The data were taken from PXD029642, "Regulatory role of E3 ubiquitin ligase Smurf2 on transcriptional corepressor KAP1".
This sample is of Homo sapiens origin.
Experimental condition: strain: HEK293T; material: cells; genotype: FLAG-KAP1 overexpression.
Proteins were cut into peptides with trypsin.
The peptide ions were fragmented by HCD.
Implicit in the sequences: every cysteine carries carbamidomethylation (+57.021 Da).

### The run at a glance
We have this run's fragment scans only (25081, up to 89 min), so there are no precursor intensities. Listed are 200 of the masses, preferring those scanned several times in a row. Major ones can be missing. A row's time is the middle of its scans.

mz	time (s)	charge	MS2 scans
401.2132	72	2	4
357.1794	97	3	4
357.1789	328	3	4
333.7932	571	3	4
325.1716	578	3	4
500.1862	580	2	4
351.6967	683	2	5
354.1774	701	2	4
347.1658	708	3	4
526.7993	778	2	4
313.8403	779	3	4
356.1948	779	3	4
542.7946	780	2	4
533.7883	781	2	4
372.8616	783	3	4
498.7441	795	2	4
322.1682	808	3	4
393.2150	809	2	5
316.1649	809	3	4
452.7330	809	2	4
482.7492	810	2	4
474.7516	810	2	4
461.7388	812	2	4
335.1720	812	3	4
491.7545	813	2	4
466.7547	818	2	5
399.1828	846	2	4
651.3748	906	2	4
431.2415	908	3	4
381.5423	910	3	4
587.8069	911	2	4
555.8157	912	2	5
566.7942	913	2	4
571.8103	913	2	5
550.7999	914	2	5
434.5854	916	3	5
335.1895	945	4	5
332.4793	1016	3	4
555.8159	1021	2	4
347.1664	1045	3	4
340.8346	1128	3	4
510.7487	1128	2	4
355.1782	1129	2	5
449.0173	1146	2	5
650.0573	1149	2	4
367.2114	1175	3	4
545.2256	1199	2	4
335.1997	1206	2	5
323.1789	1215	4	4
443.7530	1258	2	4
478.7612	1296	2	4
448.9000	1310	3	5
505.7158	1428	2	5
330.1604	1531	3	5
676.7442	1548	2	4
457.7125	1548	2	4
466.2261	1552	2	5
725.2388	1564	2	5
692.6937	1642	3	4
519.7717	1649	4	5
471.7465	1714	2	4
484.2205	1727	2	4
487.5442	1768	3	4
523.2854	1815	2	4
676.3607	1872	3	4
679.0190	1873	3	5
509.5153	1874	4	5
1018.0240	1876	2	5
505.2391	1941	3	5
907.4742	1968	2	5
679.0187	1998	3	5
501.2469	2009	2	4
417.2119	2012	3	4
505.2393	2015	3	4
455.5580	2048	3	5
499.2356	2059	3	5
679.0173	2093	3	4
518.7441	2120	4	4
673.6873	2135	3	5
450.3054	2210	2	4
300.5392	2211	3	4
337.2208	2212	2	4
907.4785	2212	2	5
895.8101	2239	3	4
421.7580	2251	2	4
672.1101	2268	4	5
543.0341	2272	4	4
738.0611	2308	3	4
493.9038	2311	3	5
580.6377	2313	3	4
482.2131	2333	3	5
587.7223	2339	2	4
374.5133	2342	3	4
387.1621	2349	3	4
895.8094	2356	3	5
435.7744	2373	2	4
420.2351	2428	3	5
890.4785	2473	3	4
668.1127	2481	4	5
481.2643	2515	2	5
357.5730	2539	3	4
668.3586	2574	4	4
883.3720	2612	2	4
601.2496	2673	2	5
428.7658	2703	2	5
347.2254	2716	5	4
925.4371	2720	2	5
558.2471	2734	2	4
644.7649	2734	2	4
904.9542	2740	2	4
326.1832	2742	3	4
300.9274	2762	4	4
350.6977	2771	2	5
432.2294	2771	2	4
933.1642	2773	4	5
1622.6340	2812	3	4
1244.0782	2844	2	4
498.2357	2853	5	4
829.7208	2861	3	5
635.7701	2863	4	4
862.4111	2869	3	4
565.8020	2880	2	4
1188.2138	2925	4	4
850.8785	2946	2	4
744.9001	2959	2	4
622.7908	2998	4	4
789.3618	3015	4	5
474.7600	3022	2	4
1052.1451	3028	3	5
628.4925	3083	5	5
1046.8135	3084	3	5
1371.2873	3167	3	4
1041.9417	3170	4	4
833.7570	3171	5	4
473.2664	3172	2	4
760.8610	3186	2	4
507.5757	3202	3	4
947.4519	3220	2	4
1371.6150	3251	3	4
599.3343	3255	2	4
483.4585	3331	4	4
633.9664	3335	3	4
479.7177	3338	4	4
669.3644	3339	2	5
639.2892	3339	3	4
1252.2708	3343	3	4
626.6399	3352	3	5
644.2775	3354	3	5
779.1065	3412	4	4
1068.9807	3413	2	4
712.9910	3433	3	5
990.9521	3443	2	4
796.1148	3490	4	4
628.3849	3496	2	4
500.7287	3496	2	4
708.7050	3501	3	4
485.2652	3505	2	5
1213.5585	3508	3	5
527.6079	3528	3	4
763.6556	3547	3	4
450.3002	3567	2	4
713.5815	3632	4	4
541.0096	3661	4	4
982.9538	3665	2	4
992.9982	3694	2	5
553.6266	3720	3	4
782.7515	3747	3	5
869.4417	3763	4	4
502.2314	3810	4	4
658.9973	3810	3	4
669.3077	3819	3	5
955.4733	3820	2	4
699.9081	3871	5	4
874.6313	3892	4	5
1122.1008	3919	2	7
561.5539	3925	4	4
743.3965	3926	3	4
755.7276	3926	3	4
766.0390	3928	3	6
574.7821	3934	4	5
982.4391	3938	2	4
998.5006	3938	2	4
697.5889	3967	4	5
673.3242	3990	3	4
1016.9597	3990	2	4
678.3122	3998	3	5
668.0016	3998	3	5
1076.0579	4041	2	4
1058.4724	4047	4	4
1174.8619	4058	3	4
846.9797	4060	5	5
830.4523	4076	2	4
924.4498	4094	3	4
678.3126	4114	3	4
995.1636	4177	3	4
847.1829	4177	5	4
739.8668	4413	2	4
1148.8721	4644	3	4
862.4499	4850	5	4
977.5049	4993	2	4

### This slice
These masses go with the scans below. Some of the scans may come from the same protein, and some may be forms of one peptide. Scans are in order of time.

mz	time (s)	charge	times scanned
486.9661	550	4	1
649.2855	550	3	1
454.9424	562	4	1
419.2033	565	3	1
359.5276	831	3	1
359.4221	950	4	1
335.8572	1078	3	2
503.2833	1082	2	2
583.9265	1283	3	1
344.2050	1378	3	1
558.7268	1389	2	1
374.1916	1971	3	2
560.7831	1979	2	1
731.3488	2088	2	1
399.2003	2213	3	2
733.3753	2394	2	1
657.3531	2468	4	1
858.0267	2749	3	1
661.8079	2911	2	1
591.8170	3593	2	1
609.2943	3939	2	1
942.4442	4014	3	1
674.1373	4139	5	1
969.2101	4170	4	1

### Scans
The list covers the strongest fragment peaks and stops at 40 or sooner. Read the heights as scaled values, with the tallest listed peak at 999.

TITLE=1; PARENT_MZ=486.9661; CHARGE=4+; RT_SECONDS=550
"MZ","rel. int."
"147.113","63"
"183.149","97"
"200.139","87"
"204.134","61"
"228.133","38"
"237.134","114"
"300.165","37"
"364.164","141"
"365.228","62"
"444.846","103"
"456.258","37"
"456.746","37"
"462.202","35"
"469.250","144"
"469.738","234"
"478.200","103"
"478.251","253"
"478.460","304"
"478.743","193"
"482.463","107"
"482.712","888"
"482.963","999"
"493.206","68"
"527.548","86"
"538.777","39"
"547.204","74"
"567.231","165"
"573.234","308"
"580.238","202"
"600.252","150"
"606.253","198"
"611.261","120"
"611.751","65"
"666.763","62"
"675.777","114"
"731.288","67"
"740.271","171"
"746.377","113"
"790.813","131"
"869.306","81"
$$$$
Matches:
1. KVHTEEKSHECSECGK 90%
Protein: RB-associated KRAB zinc finger protein (RBAK, Q9NYW8)
Identified fragments:
- y1, 147.113
- y2, 204.134
- y3, 364.164
- y4, 493.206
- y5, 580.238
- y6, 740.271
- y7, 869.306
- y9++, 547.204
- y11++, 675.777
- y13++, 790.813
- y13+++, 527.548
- y14+++, 573.234
- y15+++, 606.253
- b3, 365.228
- b9++, 538.777
- b15+++, 600.252
- y11-H2O++, 666.763
- y12-H2O++, 731.288
- prec-H2O++++, 482.463
- prec-NH3++++, 482.712
- int(VH), 237.134
- prec-NH3++++ M+1, 482.963

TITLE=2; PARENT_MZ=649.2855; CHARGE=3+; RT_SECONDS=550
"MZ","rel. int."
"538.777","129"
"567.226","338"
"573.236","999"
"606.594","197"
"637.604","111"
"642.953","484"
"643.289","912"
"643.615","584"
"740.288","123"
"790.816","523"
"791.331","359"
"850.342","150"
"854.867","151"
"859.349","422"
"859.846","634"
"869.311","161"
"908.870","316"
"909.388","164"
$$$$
Matches:
1. KVHTEEKSHECSECGK isolated at M+1 80%
Protein: RB-associated KRAB zinc finger protein (RBAK, Q9NYW8), if the peptide is right
Identified fragments:
- y7, 869.311
- y12++, 740.288
- y13++, 790.816
- y14++, 859.349
- y14+++, 573.236
- y15++, 908.870
- b9++, 538.777
- y14-H2O++, 850.342
- prec-H2O+++, 642.953
- prec-NH3+++, 643.289
- y14++ M+1, 859.846

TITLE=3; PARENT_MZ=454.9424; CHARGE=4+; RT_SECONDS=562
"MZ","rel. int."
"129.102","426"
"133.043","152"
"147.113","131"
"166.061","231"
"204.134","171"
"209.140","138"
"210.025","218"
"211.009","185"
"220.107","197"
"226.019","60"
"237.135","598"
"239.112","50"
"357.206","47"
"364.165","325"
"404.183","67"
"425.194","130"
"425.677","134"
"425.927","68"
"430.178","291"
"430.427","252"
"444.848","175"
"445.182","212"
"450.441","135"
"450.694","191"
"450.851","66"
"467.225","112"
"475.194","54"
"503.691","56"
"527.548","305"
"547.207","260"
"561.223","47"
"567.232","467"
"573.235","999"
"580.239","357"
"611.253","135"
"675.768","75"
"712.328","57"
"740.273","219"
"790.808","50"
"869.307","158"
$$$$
Against scan 1, the neutral mass is about 128.09 Da lighter. Shared peaks include scan 1's y3, y5, y6, y7, y9++, y11++, y13+++ and y14+++. Moved by the same mass: scan 1's b3 to 237.135 (b2 here).
Matches:
1. VHTEEKSHECSECGK 90%
Protein: RB-associated KRAB zinc finger protein (RBAK, Q9NYW8)
Identified fragments:
- y1, 147.113
- y2, 204.134
- y3, 364.165
- y5, 580.239
- y6, 740.273
- y7, 869.307
- y8++, 503.691
- y9++, 547.207
- y10++, 611.253
- y11++, 675.768
- y11+++, 450.851
- y13+++, 527.548
- y14+++, 573.235
- y14++++, 430.178
- b2, 237.135
- b4, 467.225
- y1-H2O, 129.102
- y4-H2O, 475.194
- a2, 209.140
- prec-H2O++++, 450.441
- int(HT), 239.112
- C(cam) immonium, 133.043
- y14++++ M+1, 430.427
- prec-H2O++++ M+1, 450.694

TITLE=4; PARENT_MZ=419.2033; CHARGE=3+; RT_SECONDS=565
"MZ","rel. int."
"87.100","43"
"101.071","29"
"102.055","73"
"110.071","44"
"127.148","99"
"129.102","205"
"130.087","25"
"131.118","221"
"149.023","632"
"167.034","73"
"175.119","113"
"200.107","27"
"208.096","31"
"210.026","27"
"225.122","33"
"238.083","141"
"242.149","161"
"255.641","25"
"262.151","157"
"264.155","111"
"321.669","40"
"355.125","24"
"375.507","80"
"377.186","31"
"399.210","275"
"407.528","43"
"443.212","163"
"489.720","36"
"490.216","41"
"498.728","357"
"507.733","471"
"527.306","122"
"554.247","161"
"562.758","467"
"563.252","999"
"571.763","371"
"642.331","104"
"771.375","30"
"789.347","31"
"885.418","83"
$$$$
Matches:
1. IQENEDKHSR 90%
Protein: RB-associated KRAB zinc finger protein (RBAK, Q9NYW8)
Identified fragments:
- y1, 175.119
- y2, 262.151
- y3, 399.210
- y3++, 200.107
- y4, 527.306
- y4++, 264.155
- y5, 642.331
- y5++, 321.669
- y6, 771.375
- y7, 885.418
- y7++, 443.212
- y8++, 507.733
- y9++, 571.763
- b2, 242.149
- y4-NH3++, 255.641
- y6-H2O++, 377.186
- y8-H2O++, 498.728
- y9-H2O++, 562.758
- y9-NH3++, 563.252
- b2-NH3, 225.122
- Q immonium, 101.071
- E immonium, 102.055
- H immonium, 110.071

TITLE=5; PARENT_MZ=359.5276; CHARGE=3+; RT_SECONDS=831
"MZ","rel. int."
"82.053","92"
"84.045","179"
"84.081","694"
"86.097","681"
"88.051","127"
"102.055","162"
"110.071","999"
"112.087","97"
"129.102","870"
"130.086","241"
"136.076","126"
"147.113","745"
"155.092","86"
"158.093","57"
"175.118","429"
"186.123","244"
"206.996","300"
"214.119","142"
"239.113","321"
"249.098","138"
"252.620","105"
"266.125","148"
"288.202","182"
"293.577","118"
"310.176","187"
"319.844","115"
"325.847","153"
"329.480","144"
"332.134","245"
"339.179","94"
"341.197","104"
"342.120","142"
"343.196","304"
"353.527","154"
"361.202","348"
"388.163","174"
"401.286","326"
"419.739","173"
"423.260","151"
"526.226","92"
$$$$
Matches:
1. THTGEKLYK 99%
Protein: RB-associated KRAB zinc finger protein (RBAK, Q9NYW8) (or a close relative)
Identified fragments:
- y1, 147.113
- y2, 310.176
- y3, 423.260
- y7++, 419.739
- y8+++, 325.847
- b2, 239.113
- b5, 526.226
- y1-H2O, 129.102
- y1-NH3, 130.086
- prec-H2O+++, 353.527
- E-H2O immonium, 84.045
- K-NH3 immonium, 84.081
- L/I immonium, 86.097
- E immonium, 102.055
- H immonium, 110.071
- Y immonium, 136.076

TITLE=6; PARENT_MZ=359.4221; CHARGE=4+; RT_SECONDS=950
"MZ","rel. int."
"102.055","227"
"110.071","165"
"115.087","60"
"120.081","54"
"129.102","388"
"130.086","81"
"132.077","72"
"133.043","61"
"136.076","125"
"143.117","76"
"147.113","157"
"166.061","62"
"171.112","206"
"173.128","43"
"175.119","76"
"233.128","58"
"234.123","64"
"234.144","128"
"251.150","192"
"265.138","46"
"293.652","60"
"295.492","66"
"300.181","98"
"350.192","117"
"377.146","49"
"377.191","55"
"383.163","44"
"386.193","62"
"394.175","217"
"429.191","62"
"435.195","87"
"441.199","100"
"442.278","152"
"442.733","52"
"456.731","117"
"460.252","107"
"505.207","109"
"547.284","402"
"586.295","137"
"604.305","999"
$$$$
Matches:
1. IHSGEKPYECSK 99%
Protein: RB-associated KRAB zinc finger protein (RBAK, Q9NYW8)
Identified fragments:
- y1, 147.113
- y2, 234.144
- y3, 394.175
- y11+++, 441.199
- b2, 251.150
- b8++, 456.731
- y1-H2O, 129.102
- y1-NH3, 130.086
- y3-NH3, 377.146
- y4-H2O, 505.207
- y6-H2O++, 383.163
- b4-H2O, 377.191
- E immonium, 102.055
- H immonium, 110.071
- C(cam) immonium, 133.043
- Y immonium, 136.076

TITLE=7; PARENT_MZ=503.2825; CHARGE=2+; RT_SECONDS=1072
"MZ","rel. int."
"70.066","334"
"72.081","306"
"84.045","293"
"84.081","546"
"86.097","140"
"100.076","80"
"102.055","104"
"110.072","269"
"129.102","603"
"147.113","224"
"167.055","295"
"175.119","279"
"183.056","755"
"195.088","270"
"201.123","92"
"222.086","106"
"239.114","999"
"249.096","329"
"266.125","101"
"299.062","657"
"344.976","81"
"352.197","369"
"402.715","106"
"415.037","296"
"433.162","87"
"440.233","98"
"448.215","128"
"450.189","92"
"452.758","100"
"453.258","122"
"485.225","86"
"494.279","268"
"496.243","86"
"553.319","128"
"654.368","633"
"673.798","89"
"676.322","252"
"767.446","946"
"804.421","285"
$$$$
Matches:
1. THLTLHQR 99%
Protein: RB-associated KRAB zinc finger protein (RBAK, Q9NYW8) (or a close relative)
Identified fragments:
- y1, 175.119
- y3, 440.233
- y4, 553.319
- y5, 654.368
- y6, 767.446
- y7++, 452.758
- b2, 239.114
- b3, 352.197
- prec-H2O++, 494.279
- Q-NH3 immonium, 84.045
- L/I immonium, 86.097
- H immonium, 110.072

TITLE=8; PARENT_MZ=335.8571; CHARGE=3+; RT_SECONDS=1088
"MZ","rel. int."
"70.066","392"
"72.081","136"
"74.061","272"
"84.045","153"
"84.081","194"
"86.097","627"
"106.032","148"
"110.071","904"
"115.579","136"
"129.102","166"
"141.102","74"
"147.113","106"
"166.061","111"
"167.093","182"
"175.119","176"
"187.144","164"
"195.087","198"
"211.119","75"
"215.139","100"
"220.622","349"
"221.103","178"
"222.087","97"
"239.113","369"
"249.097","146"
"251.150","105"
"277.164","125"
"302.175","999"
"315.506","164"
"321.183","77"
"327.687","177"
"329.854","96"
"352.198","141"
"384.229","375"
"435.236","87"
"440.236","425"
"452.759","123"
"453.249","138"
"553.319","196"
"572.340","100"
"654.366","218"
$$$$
The same neutral mass as scan 7, in a different charge state and at about the same time. Recurring here: scan 7's b2, b3, y1, y3, y4, y5 and y7++.
Matches:
1. THLTLHQR 99%
Protein: RB-associated KRAB zinc finger protein (RBAK, Q9NYW8) (or a close relative)
Identified fragments:
- y1, 175.119
- y3, 440.236
- y3++, 220.622
- y4, 553.319
- y4++, 277.164
- y5, 654.366
- y5++, 327.687
- y6++, 384.229
- y7++, 452.759
- y7+++, 302.175
- b2, 239.113
- b3, 352.198
- b4, 453.249
- b2-H2O, 221.103
- b4-H2O, 435.236
- a1, 74.061
- a2, 211.119
- prec-H2O+++, 329.854
- int(LT-CO), 187.144
- int(LT), 215.139
- int(HL), 251.150
- Q-NH3 immonium, 84.045
- L/I immonium, 86.097
- H immonium, 110.071

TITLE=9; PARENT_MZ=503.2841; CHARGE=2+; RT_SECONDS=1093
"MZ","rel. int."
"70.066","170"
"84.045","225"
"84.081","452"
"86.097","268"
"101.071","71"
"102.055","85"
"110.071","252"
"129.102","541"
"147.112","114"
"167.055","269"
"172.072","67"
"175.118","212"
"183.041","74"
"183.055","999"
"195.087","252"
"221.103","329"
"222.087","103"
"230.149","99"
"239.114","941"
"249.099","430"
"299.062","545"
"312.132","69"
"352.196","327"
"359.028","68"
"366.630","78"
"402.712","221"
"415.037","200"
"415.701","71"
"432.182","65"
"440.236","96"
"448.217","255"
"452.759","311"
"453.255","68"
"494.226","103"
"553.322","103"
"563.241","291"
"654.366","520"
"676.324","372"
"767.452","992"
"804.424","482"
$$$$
The same precursor as scan 7 and at about the same time. Recurring here: that scan's b2, b3, y1, y3, y4, y5, y6 and y7++.
Matches:
1. THLTLHQR 99%
Protein: RB-associated KRAB zinc finger protein (RBAK, Q9NYW8) (or a close relative)
Identified fragments:
- y1, 175.118
- y3, 440.236
- y4, 553.322
- y5, 654.366
- y6, 767.452
- y7++, 452.759
- b2, 239.114
- b3, 352.196
- b2-H2O, 221.103
- Q-NH3 immonium, 84.045
- L/I immonium, 86.097
- Q immonium, 101.071
- H immonium, 110.071

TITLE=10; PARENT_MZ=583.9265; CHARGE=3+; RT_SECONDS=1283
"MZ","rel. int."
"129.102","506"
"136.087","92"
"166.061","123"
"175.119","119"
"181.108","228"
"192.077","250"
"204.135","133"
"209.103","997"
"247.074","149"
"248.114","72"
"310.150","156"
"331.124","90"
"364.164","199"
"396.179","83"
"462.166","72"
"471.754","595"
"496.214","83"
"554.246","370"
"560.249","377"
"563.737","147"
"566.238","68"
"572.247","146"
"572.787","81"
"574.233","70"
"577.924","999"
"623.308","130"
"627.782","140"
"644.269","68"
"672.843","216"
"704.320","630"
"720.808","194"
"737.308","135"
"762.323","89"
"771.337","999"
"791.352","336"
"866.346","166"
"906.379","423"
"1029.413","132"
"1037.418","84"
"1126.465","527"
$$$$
Matches:
1. AHTGEKPYECNVCGK 99%
Protein: RB-associated KRAB zinc finger protein (RBAK, Q9NYW8)
Identified fragments:
- y2, 204.135
- y3, 364.164
- y6, 737.308
- y7, 866.346
- y8, 1029.413
- y9, 1126.465
- y9++, 563.737
- y10++, 627.782
- y12++, 720.808
- y13++, 771.337
- b2, 209.103
- b3, 310.150
- b5, 496.214
- b11++, 644.269
- y1-H2O, 129.102
- y5-NH3, 560.249
- y13-H2O++, 762.323
- a2, 181.108
- prec-H2O+++, 577.924
Apparently also in the isolation window: GAMDSPESESR/2 at m/z 583.24, with y1 175.119, b5 462.166, y6 704.320, y7 791.352, y8 906.379, y9 1037.418

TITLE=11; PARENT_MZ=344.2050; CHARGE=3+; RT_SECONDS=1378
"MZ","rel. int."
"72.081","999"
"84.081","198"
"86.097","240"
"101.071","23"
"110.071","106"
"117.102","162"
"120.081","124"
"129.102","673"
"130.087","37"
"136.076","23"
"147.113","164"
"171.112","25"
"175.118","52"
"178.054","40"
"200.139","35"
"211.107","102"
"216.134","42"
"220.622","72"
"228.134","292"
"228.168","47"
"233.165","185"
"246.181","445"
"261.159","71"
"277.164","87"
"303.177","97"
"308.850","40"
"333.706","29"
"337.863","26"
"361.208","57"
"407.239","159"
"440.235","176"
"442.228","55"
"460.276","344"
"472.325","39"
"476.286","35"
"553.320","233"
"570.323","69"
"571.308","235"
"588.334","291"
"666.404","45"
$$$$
Matches:
1. SKFIIHQR isolated at M+2 99%
Protein: RB-associated KRAB zinc finger protein (RBAK, Q9NYW8) (or a close relative)
Identified fragments:
- y1, 175.118
- y2, 303.177
- y3, 440.235
- y3++, 220.622
- y4, 553.320
- y4++, 277.164
- y5, 666.404
- y5++, 333.706
- y6++, 407.239
- b2, 216.134
- b4, 476.286
- prec-NH3+++, 337.863
- K-NH3 immonium, 84.081
- L/I immonium, 86.097
- Q immonium, 101.071
- H immonium, 110.071
- F immonium, 120.081

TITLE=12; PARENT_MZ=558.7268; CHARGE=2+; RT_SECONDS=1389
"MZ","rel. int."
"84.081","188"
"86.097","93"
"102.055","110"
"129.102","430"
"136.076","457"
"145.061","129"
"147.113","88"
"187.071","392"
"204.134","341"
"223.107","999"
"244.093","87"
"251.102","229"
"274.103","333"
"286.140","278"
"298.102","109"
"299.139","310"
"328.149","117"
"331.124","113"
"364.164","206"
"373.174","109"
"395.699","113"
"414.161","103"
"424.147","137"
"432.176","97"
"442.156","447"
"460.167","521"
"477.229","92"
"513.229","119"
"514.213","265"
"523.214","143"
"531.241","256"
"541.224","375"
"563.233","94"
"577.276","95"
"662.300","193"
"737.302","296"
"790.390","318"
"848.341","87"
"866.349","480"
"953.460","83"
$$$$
Matches:
1. SYECNVCGK 99%
Protein: RB-associated KRAB zinc finger protein (RBAK, Q9NYW8)
Identified fragments:
- y1, 147.113
- y2, 204.134
- y3, 364.164
- y5, 577.276
- y6, 737.302
- y7, 866.349
- b2, 251.102
- y1-H2O, 129.102
- y7-H2O, 848.341
- a2, 223.107
- K-NH3 immonium, 84.081
- E immonium, 102.055
- Y immonium, 136.076

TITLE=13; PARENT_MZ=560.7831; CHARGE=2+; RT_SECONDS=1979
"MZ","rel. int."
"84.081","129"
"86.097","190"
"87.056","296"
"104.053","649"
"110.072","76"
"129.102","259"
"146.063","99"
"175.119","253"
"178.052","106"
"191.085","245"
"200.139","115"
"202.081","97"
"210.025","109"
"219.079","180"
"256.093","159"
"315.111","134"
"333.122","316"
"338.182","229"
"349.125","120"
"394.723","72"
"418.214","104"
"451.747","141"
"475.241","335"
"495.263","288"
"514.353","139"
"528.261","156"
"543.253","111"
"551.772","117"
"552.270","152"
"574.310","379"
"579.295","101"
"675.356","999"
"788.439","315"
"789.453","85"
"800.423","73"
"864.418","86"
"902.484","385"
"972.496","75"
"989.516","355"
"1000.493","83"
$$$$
Matches:
1. MSNLTVHYR 99%
Protein: RB-associated KRAB zinc finger protein (RBAK, Q9NYW8)
Identified fragments:
- y1, 175.119
- y2, 338.182
- y3, 475.241
- y4, 574.310
- y5, 675.356
- y6, 788.439
- y6++, 394.723
- y7, 902.484
- y7++, 451.747
- y8, 989.516
- y8++, 495.263
- b2, 219.079
- b3, 333.122
- y8-NH3, 972.496
- b3-H2O, 315.111
- a2, 191.085
- prec-H2O++, 551.772
- prec-NH3++, 552.270
- int(SN), 202.081
- L/I immonium, 86.097
- N immonium, 87.056
- M immonium, 104.053
- H immonium, 110.072

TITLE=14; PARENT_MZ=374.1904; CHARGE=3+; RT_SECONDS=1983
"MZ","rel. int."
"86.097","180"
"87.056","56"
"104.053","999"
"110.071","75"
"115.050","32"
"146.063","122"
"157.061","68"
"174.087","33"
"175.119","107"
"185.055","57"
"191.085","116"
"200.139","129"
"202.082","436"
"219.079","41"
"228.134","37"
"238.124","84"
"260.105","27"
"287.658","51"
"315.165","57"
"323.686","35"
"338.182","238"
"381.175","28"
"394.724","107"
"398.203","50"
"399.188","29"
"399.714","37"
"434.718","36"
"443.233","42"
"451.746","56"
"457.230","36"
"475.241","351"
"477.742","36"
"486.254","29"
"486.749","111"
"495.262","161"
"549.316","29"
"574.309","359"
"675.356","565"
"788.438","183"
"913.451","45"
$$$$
The same neutral mass as scan 13, at another charge and at about the same time. Recurring here: that scan's y2, y3, y4, y5, y6, y6++, y7++ and y8++.
Matches:
1. MSNLTVHYR 99%
Protein: RB-associated KRAB zinc finger protein (RBAK, Q9NYW8)
Identified fragments:
- y1, 175.119
- y2, 338.182
- y3, 475.241
- y3++, 238.124
- y4, 574.309
- y4++, 287.658
- y5, 675.356
- y6, 788.438
- y6++, 394.724
- y7++, 451.746
- y8++, 495.262
- b2, 219.079
- y3-H2O, 457.230
- y7-NH3++, 443.233
- y8-H2O++, 486.254
- y8-NH3++, 486.749
- a2, 191.085
- int(SN-CO), 174.087
- int(NL-CO), 200.139
- int(SN), 202.082
- int(NL), 228.134
- int(SNL), 315.165
- L/I immonium, 86.097
- N immonium, 87.056
- M immonium, 104.053
- H immonium, 110.071

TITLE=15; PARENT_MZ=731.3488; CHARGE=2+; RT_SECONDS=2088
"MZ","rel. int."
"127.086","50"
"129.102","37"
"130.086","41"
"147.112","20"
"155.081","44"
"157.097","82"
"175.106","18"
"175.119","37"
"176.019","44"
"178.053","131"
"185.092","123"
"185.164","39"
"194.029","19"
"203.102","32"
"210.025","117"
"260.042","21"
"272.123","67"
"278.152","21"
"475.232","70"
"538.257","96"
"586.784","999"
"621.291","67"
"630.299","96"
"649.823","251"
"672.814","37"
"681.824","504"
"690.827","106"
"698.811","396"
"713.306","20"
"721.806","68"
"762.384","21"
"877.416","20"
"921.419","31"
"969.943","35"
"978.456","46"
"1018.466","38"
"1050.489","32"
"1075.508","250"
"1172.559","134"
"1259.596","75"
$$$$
Matches:
1. TTSPPTDEQLNMK 99%
Protein: Zinc finger protein 425 (ZNF425, Q6IV72)
Identified fragments:
- y1, 147.112
- y2, 278.152
- y6, 762.384
- y8, 978.456
- y9, 1075.508
- y9++, 538.257
- y10, 1172.559
- y10++, 586.784
- y11, 1259.596
- y11++, 630.299
- b2, 203.102
- y1-H2O, 129.102
- y1-NH3, 130.086
- y11-H2O++, 621.291
- b2-H2O, 185.092
- b3-H2O, 272.123
- a2, 175.106

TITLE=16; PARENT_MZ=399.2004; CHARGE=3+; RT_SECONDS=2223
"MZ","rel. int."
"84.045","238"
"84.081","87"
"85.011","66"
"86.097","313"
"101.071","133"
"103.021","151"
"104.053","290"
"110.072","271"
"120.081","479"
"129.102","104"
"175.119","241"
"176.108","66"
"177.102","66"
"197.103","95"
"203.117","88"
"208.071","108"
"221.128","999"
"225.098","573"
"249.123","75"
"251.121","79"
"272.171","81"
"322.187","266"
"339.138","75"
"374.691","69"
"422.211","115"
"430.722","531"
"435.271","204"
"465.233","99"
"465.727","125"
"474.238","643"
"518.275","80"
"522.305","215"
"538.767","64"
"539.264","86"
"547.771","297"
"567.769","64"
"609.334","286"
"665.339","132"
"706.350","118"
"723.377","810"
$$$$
Matches:
1. TFSHNSSLFR 99%
Protein: RB-associated KRAB zinc finger protein (RBAK, Q9NYW8)
Identified fragments:
- y1, 175.119
- y2, 322.187
- y3, 435.271
- y4, 522.305
- y5, 609.334
- y6, 723.377
- y7++, 430.722
- y8++, 474.238
- y9++, 547.771
- b2, 249.123
- y6-NH3, 706.350
- y7-NH3++, 422.211
- y8-H2O++, 465.233
- y8-NH3++, 465.727
- y9-H2O++, 538.767
- y9-NH3++, 539.264
- a2, 221.128
- int(SH-CO), 197.103
- int(SH), 225.098
- int(SHN), 339.138
- L/I immonium, 86.097
- H immonium, 110.072
- F immonium, 120.081

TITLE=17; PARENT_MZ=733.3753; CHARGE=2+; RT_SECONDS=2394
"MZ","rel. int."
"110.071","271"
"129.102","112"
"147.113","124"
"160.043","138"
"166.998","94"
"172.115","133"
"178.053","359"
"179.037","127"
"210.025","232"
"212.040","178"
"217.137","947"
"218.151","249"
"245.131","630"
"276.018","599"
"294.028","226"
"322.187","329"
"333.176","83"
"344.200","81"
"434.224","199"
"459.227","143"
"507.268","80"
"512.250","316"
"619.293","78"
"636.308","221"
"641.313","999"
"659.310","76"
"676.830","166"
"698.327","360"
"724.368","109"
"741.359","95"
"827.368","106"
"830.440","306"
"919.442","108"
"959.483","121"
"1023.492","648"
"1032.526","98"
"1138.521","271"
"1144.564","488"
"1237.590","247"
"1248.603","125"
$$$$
Matches: no reliable match

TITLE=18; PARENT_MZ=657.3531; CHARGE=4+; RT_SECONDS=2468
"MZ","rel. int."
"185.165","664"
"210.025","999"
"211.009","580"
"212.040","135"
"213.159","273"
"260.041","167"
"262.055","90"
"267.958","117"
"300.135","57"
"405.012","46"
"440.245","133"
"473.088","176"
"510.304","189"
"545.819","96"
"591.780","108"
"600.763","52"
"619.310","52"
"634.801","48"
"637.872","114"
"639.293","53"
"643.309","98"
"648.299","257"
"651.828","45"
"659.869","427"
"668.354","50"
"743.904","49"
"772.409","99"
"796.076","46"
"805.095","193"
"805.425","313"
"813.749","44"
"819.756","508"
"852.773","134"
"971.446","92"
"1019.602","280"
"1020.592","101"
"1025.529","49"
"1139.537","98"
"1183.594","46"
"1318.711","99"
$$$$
Matches: unassigned

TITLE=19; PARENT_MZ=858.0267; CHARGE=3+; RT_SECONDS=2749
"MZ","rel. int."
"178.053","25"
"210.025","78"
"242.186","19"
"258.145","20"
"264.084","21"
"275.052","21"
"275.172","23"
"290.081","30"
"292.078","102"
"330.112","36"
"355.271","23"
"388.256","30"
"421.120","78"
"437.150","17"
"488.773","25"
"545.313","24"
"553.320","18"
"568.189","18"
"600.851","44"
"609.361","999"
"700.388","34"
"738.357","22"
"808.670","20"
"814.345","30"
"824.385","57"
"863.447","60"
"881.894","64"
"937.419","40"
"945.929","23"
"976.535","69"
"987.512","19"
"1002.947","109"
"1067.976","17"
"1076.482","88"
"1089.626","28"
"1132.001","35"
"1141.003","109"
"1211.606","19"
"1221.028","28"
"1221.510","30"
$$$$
Matches:
1. MCEFNQN[Deamidated]GDTYSHNEENILQK 98%
Protein: RB-associated KRAB zinc finger protein (RBAK, Q9NYW8)
Identified fragments:
- y2, 275.172
- y3, 388.256
- y8, 987.512
- y10, 1211.606
- y12++, 738.357
- y14++, 824.385
- y15++, 881.894
- y16++, 945.929
- y17++, 1002.947
- y18++, 1076.482
- y19++, 1141.003
- y20++, 1221.028
- y20+++, 814.345
- b2, 292.078
- b3, 421.120
- b4, 568.189
- y2-NH3, 258.145
- y16-NH3++, 937.419
- y18-NH3++, 1067.976
- y19-H2O++, 1132.001
- a2, 264.084
- int(CEF), 437.150

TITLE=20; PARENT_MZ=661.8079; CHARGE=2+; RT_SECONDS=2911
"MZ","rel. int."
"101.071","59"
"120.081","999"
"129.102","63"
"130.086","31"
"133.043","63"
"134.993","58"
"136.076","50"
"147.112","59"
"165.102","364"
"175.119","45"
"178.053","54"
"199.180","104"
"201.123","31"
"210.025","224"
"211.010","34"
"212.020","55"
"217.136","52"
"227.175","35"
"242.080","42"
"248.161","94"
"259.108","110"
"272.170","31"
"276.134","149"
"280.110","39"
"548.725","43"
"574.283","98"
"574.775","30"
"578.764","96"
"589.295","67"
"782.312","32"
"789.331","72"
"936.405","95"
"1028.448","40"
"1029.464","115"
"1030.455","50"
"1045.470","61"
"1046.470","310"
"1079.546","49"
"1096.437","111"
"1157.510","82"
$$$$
Matches:
1. LLCFDDEGTPR 99%
Protein: Zinc finger protein 425 (ZNF425, Q6IV72)
Identified fragments:
- y1, 175.119
- y2, 272.170
- y7, 789.331
- y8, 936.405
- y9, 1096.437
- y9++, 548.725
- b2, 227.175
- a2, 199.180
- F immonium, 120.081
- C(cam) immonium, 133.043

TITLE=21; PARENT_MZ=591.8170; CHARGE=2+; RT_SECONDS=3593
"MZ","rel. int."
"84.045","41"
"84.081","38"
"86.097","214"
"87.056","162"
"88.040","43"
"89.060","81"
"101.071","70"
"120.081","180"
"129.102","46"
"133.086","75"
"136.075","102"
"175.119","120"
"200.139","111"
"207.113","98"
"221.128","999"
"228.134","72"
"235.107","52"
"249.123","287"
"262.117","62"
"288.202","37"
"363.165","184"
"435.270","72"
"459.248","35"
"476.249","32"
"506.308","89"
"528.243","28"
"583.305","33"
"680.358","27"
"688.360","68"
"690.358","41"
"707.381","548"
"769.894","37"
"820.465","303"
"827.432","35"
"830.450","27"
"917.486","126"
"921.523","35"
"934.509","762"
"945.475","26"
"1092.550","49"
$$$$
Matches:
1. TFNLNSAFIR 99%
Protein: RB-associated KRAB zinc finger protein (RBAK, Q9NYW8)
Identified fragments:
- y1, 175.119
- y2, 288.202
- y3, 435.270
- y4, 506.308
- y6, 707.381
- y7, 820.465
- y8, 934.509
- b2, 249.123
- b3, 363.165
- b4, 476.249
- y6-NH3, 690.358
- y8-NH3, 917.486
- y8-NH3++, 459.248
- a2, 221.128
- prec-NH3++, 583.305
- int(NL-CO), 200.139
- int(NL), 228.134
- int(FN), 262.117
- L/I immonium, 86.097
- N immonium, 87.056
- F immonium, 120.081

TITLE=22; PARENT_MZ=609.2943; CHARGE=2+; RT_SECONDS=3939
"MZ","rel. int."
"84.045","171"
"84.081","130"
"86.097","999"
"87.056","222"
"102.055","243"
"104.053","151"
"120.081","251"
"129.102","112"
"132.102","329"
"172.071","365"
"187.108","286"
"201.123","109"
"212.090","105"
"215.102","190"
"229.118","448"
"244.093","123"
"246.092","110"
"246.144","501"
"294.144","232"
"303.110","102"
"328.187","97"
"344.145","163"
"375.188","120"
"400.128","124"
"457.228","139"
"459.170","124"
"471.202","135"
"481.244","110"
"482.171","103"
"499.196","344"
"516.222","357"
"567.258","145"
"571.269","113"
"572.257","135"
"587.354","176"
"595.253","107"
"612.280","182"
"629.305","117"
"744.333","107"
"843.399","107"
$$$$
Matches:
1. GNMNVLDVENL 99%
Protein: RB-associated KRAB zinc finger protein (RBAK, Q9NYW8)
Identified fragments:
- y1, 132.102
- y2, 246.144
- y3, 375.188
- b2, 172.071
- b3, 303.110
- b5, 516.222
- b6, 629.305
- b7, 744.333
- b8, 843.399
- y2-NH3, 229.118
- y4-NH3, 457.228
- y5-H2O, 571.269
- y5-NH3, 572.257
- b4-NH3, 400.128
- b5-NH3, 499.196
- b6-NH3, 612.280
- int(DV-CO), 187.108
- int(DV), 215.102
- int(EN), 244.093
- int(NM), 246.092
- int(VLD), 328.187
- int(DVE), 344.145
- E-H2O immonium, 84.045
- L/I immonium, 86.097
- N immonium, 87.056
- E immonium, 102.055
- M immonium, 104.053

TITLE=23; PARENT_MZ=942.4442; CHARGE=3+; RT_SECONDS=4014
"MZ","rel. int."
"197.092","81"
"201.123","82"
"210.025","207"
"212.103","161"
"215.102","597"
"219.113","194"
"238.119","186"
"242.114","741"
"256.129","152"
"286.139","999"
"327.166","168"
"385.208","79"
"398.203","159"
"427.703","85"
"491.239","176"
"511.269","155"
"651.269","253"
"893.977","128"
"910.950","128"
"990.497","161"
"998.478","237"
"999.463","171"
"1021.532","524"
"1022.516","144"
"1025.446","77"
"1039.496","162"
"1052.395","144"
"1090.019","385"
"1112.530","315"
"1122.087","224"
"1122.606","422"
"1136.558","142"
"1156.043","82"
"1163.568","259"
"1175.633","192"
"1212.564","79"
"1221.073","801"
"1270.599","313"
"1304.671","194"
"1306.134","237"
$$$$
Matches:
1. DVAVDFTQEEWQQLDPDEKITYR 90%
Protein: RB-associated KRAB zinc finger protein (RBAK, Q9NYW8)
Identified fragments:
- y8, 1021.532
- y8++, 511.269
- y9, 1136.558
- y14++, 910.950
- y16++, 1039.496
- y17++, 1090.019
- y19++, 1221.073
- y20++, 1270.599
- b2, 215.102
- b3, 286.139
- b4, 385.208
- y19-NH3++, 1212.564
- b2-H2O, 197.092

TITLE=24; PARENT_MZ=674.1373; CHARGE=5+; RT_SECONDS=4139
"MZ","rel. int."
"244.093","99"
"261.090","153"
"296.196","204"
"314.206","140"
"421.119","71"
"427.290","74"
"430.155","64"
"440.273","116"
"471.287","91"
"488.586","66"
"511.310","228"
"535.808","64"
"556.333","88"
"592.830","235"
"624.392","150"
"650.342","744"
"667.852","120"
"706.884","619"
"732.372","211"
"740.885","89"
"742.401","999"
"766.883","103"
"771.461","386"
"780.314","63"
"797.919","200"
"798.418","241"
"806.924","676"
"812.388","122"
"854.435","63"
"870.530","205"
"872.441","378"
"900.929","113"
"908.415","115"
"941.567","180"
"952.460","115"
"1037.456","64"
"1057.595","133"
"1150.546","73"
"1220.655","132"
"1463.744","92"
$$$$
Matches:
1. ISILEKPFEYNECMEALDNEAVFIAHKR 99%
Protein: RB-associated KRAB zinc finger protein (RBAK, Q9NYW8)
Identified fragments:
- y3, 440.273
- y4, 511.310
- y5, 624.392
- y6, 771.461
- y7, 870.530
- y8, 941.567
- y8++, 471.287
- y9++, 535.808
- y10++, 592.830
- y11++, 650.342
- y12++, 706.884
- y13++, 742.401
- y14++, 806.924
- y15++, 872.441
- y16++, 952.460
- b3, 314.206
- b4, 427.290
- b5, 556.333
- b9, 1057.595
- b10, 1220.655
- b11++, 667.852
- b12, 1463.744
- b12++, 732.372
- b13++, 812.388
- y14-H2O++, 797.919
- y14-NH3++, 798.418
- b3-H2O, 296.196
- int(NE), 244.093
- int(ME), 261.090
- int(ECM), 421.119
- int(DNEA), 430.155
- int(PFEYNE), 780.314

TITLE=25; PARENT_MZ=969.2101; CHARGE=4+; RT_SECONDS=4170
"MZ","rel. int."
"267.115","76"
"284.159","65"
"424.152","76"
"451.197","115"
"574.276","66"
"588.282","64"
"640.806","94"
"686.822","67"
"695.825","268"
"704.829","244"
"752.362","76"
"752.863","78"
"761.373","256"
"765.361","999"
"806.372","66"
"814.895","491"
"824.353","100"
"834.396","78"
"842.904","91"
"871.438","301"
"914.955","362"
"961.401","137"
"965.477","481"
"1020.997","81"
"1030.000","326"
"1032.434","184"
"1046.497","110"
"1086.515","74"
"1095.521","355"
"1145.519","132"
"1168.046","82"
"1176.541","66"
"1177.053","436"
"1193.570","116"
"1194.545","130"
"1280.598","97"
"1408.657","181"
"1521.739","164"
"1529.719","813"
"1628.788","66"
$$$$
Matches:
1. TLTEEKENTFSQIYMETSLVPSSIIAHNCVSCGK 99%
Protein: RB-associated KRAB zinc finger protein (RBAK, Q9NYW8)
Identified fragments:
- y4, 451.197
- y8, 961.401
- y9, 1032.434
- y10, 1145.519
- y14, 1529.719
- y14++, 765.361
- y15, 1628.788
- y15++, 814.895
- y16++, 871.438
- y17++, 914.955
- y18++, 965.477
- y19++, 1030.000
- y20++, 1095.521
- y21++, 1177.053
- b5, 574.276
- b9, 1046.497
- b10, 1193.570
- b11, 1280.598
- b11++, 640.806
- b12, 1408.657
- b12++, 704.829
- b13, 1521.739
- b13++, 761.373
- b14++, 842.904
- y19-H2O++, 1020.997
- y20-H2O++, 1086.515
- y21-H2O++, 1168.046
- b10-NH3, 1176.541
- b10-H2O++, 588.282
- b12-H2O++, 695.825
- b13-H2O++, 752.362
- b13-NH3++, 752.863
- b14-NH3++, 834.396
- int(VPS), 284.159
- int(YME), 424.152

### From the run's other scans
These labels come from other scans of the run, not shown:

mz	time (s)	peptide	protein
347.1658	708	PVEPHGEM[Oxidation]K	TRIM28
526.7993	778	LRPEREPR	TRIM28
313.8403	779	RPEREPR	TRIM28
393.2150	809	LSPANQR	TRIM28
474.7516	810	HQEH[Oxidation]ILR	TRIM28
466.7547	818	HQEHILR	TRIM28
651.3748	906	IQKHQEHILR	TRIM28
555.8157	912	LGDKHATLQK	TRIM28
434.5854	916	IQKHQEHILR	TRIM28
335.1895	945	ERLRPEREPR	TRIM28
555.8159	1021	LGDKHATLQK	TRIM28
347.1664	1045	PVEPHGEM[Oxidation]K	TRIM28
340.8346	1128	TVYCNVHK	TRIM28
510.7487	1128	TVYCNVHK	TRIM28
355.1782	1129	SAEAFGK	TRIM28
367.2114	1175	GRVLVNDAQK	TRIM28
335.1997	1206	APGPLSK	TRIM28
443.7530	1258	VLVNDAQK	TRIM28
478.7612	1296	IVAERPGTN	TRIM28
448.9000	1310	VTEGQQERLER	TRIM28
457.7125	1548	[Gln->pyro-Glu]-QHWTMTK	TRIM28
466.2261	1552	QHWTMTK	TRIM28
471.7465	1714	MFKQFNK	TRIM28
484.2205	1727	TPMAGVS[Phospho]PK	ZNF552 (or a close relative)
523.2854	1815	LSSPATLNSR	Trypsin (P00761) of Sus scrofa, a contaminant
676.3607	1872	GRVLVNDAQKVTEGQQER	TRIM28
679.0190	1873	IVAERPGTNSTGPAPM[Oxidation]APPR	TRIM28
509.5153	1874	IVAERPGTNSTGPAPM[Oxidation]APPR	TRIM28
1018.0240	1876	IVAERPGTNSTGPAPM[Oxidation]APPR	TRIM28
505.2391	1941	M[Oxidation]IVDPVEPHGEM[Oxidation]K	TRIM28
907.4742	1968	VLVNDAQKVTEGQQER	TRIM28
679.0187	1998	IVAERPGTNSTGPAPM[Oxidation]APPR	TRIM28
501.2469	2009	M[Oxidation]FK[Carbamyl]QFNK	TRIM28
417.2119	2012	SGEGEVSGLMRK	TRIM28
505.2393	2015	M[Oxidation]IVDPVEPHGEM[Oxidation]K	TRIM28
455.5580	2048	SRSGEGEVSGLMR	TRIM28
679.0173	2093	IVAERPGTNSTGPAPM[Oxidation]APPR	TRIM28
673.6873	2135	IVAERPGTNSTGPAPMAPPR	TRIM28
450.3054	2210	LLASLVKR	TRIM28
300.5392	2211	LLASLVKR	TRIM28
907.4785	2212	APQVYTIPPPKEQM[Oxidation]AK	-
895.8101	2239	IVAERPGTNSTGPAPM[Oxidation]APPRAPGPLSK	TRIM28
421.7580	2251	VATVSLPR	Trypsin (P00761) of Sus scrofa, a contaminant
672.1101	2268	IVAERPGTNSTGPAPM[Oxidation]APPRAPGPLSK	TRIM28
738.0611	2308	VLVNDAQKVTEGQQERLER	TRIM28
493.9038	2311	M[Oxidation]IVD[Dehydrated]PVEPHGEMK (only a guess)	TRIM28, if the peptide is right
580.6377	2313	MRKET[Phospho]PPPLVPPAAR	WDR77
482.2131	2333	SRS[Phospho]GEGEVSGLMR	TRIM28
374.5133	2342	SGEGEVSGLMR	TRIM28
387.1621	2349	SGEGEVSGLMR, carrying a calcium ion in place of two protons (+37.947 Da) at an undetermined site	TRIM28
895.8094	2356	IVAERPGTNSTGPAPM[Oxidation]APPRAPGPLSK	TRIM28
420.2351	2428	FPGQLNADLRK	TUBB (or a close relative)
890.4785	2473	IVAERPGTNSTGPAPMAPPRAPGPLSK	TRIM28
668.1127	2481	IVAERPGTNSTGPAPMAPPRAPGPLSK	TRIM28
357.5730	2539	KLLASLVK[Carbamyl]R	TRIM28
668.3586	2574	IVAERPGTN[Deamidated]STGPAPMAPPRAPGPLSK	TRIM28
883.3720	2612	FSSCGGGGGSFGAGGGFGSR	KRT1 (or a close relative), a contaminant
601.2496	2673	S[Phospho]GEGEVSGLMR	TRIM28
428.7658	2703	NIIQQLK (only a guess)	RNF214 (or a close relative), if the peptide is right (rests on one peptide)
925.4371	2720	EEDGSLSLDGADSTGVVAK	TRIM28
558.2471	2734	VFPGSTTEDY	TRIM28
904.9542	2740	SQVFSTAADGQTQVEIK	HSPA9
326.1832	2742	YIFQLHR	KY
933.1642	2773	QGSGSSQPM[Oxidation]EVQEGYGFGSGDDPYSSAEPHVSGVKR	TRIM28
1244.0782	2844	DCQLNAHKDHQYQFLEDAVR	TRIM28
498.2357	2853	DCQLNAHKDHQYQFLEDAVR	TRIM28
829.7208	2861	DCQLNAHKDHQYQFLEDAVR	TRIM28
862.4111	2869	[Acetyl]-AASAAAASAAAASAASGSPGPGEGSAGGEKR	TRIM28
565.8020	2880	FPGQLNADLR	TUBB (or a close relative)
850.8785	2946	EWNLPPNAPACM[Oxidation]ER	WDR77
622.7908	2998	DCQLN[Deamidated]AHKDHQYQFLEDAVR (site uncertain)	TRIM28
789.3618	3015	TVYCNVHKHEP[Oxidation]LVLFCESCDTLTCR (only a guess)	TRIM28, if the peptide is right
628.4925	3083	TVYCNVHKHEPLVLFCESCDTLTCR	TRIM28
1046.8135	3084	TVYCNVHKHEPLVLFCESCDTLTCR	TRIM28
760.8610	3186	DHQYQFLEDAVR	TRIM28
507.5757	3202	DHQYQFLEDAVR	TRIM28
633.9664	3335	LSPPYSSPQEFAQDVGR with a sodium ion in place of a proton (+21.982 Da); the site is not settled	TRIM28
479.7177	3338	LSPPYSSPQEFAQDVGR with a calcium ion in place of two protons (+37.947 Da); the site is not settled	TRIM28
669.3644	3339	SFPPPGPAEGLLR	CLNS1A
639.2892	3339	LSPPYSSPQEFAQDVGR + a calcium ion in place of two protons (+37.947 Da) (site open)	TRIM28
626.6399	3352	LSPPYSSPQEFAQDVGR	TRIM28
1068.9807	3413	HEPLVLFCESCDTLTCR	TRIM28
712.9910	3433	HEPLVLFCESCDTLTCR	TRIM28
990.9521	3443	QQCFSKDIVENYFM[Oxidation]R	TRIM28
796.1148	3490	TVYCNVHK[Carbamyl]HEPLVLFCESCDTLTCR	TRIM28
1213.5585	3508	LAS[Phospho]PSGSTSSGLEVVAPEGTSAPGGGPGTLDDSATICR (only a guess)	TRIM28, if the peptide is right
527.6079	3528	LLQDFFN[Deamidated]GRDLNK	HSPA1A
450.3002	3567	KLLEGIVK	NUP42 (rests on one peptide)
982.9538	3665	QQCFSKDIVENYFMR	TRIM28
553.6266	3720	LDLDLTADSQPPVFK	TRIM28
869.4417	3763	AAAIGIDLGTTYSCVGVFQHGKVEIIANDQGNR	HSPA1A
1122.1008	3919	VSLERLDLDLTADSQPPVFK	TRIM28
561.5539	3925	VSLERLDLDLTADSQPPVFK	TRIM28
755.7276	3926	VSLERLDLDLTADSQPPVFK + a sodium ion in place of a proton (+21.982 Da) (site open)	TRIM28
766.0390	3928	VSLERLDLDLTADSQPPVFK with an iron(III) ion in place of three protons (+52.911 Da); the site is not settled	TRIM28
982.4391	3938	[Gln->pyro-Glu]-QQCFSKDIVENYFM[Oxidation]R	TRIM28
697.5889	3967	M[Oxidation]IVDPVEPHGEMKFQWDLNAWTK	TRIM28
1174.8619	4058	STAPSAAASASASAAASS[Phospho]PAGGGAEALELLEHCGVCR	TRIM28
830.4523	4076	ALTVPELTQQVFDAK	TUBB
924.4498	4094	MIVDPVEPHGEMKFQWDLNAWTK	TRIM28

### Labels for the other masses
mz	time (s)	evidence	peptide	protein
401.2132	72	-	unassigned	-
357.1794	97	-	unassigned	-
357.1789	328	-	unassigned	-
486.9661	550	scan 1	KVHTEEKSHECSECGK	RBAK
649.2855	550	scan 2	KVHTEEKSHECSECGK isolated at M+1 (uncertain)	RBAK, if the peptide is right
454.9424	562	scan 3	VHTEEKSHECSECGK	RBAK
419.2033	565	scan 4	IQENEDKHSR	RBAK
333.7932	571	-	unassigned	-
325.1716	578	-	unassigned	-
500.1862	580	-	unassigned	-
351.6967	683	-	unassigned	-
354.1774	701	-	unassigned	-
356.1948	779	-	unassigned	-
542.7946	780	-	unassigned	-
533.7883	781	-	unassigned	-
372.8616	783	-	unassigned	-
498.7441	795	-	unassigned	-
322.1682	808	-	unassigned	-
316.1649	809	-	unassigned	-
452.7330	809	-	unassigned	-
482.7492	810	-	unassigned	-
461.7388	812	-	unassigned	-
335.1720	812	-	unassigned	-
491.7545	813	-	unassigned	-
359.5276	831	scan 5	THTGEKLYK	RBAK (or a close relative)
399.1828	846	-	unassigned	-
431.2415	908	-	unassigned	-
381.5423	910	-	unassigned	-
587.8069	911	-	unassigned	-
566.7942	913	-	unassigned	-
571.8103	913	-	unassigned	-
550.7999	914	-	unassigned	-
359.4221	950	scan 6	IHSGEKPYECSK	RBAK
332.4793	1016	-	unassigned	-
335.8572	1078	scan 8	THLTLHQR	RBAK (or a close relative)
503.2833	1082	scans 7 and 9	THLTLHQR	RBAK (or a close relative)
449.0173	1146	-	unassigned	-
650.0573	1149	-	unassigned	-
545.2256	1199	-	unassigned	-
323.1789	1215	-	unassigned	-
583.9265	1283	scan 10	AHTGEKPYECNVCGK	RBAK
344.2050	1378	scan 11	SKFIIHQR isolated at M+2	RBAK (or a close relative)
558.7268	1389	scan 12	SYECNVCGK	RBAK
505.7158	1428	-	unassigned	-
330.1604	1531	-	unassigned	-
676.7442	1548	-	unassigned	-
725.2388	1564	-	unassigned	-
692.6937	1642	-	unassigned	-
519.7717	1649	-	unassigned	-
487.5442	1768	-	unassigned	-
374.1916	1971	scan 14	MSNLTVHYR	RBAK
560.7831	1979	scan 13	MSNLTVHYR	RBAK
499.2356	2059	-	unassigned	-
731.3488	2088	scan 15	TTSPPTDEQLNMK	ZNF425
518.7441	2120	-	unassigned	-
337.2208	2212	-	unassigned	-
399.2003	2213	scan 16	TFSHNSSLFR	RBAK
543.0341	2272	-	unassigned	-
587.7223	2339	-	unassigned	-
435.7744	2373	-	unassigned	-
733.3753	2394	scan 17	unassigned	-
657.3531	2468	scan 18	unassigned	-
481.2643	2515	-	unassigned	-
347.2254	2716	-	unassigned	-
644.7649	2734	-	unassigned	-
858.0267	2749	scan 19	MCEFNQN[Deamidated]GDTYSHNEENILQK	RBAK
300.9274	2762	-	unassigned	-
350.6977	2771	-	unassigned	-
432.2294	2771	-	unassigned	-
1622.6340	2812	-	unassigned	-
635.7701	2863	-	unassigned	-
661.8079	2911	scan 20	LLCFDDEGTPR	ZNF425
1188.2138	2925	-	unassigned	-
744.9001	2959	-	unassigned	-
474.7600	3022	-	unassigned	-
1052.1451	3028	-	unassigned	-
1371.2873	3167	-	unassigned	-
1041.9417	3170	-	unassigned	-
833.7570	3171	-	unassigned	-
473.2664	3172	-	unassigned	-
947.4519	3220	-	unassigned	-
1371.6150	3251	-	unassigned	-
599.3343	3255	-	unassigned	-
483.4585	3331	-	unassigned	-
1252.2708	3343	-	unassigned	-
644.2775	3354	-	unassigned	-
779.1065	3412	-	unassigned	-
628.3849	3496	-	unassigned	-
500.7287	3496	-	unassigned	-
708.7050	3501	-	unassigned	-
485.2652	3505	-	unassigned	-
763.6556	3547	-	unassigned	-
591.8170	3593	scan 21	TFNLNSAFIR	RBAK
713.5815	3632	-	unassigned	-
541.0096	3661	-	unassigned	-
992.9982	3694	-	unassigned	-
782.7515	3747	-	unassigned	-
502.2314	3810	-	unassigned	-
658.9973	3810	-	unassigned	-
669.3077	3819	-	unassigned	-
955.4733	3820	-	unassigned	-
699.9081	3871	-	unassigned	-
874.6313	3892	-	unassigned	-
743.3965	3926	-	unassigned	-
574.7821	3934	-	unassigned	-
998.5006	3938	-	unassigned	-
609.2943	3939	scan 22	GNMNVLDVENL	RBAK
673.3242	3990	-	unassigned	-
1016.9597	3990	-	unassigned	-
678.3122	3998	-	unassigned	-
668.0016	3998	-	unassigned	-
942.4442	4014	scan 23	DVAVDFTQEEWQQLDPDEKITYR	RBAK
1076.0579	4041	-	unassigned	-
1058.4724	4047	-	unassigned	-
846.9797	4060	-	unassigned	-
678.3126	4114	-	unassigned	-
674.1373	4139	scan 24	ISILEKPFEYNECMEALDNEAVFIAHKR	RBAK
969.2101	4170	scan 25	TLTEEKENTFSQIYMETSLVPSSIIAHNCVSCGK	RBAK
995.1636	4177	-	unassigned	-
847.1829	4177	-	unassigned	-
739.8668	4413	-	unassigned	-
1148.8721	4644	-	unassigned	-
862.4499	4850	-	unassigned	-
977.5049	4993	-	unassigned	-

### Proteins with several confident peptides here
- Scans 1, 3, 4, 5, 6, 7, 8, 9, 10, 11, 12, 13, 14, 16, 19, 21, 22, 23, 24 and 25: 17 peptides of RB-associated KRAB zinc finger protein (RBAK, Q9NYW8). These scans cover residues 12-34, 91-100, 109-142, 177-225, 274-296, 358-365, 394-402, 465-474, 477-492, 538-546, 575-584, 616-627, 635-643 and 704-714 of its 714 residues. 3 of the peptides could also come from a close relative. Scan 2 may belong here too.
- Scans 15 and 20: 2 peptides of Zinc finger protein 425 (ZNF425, Q6IV72). These scans cover residues 81-93 and 98-108 of its 752 residues.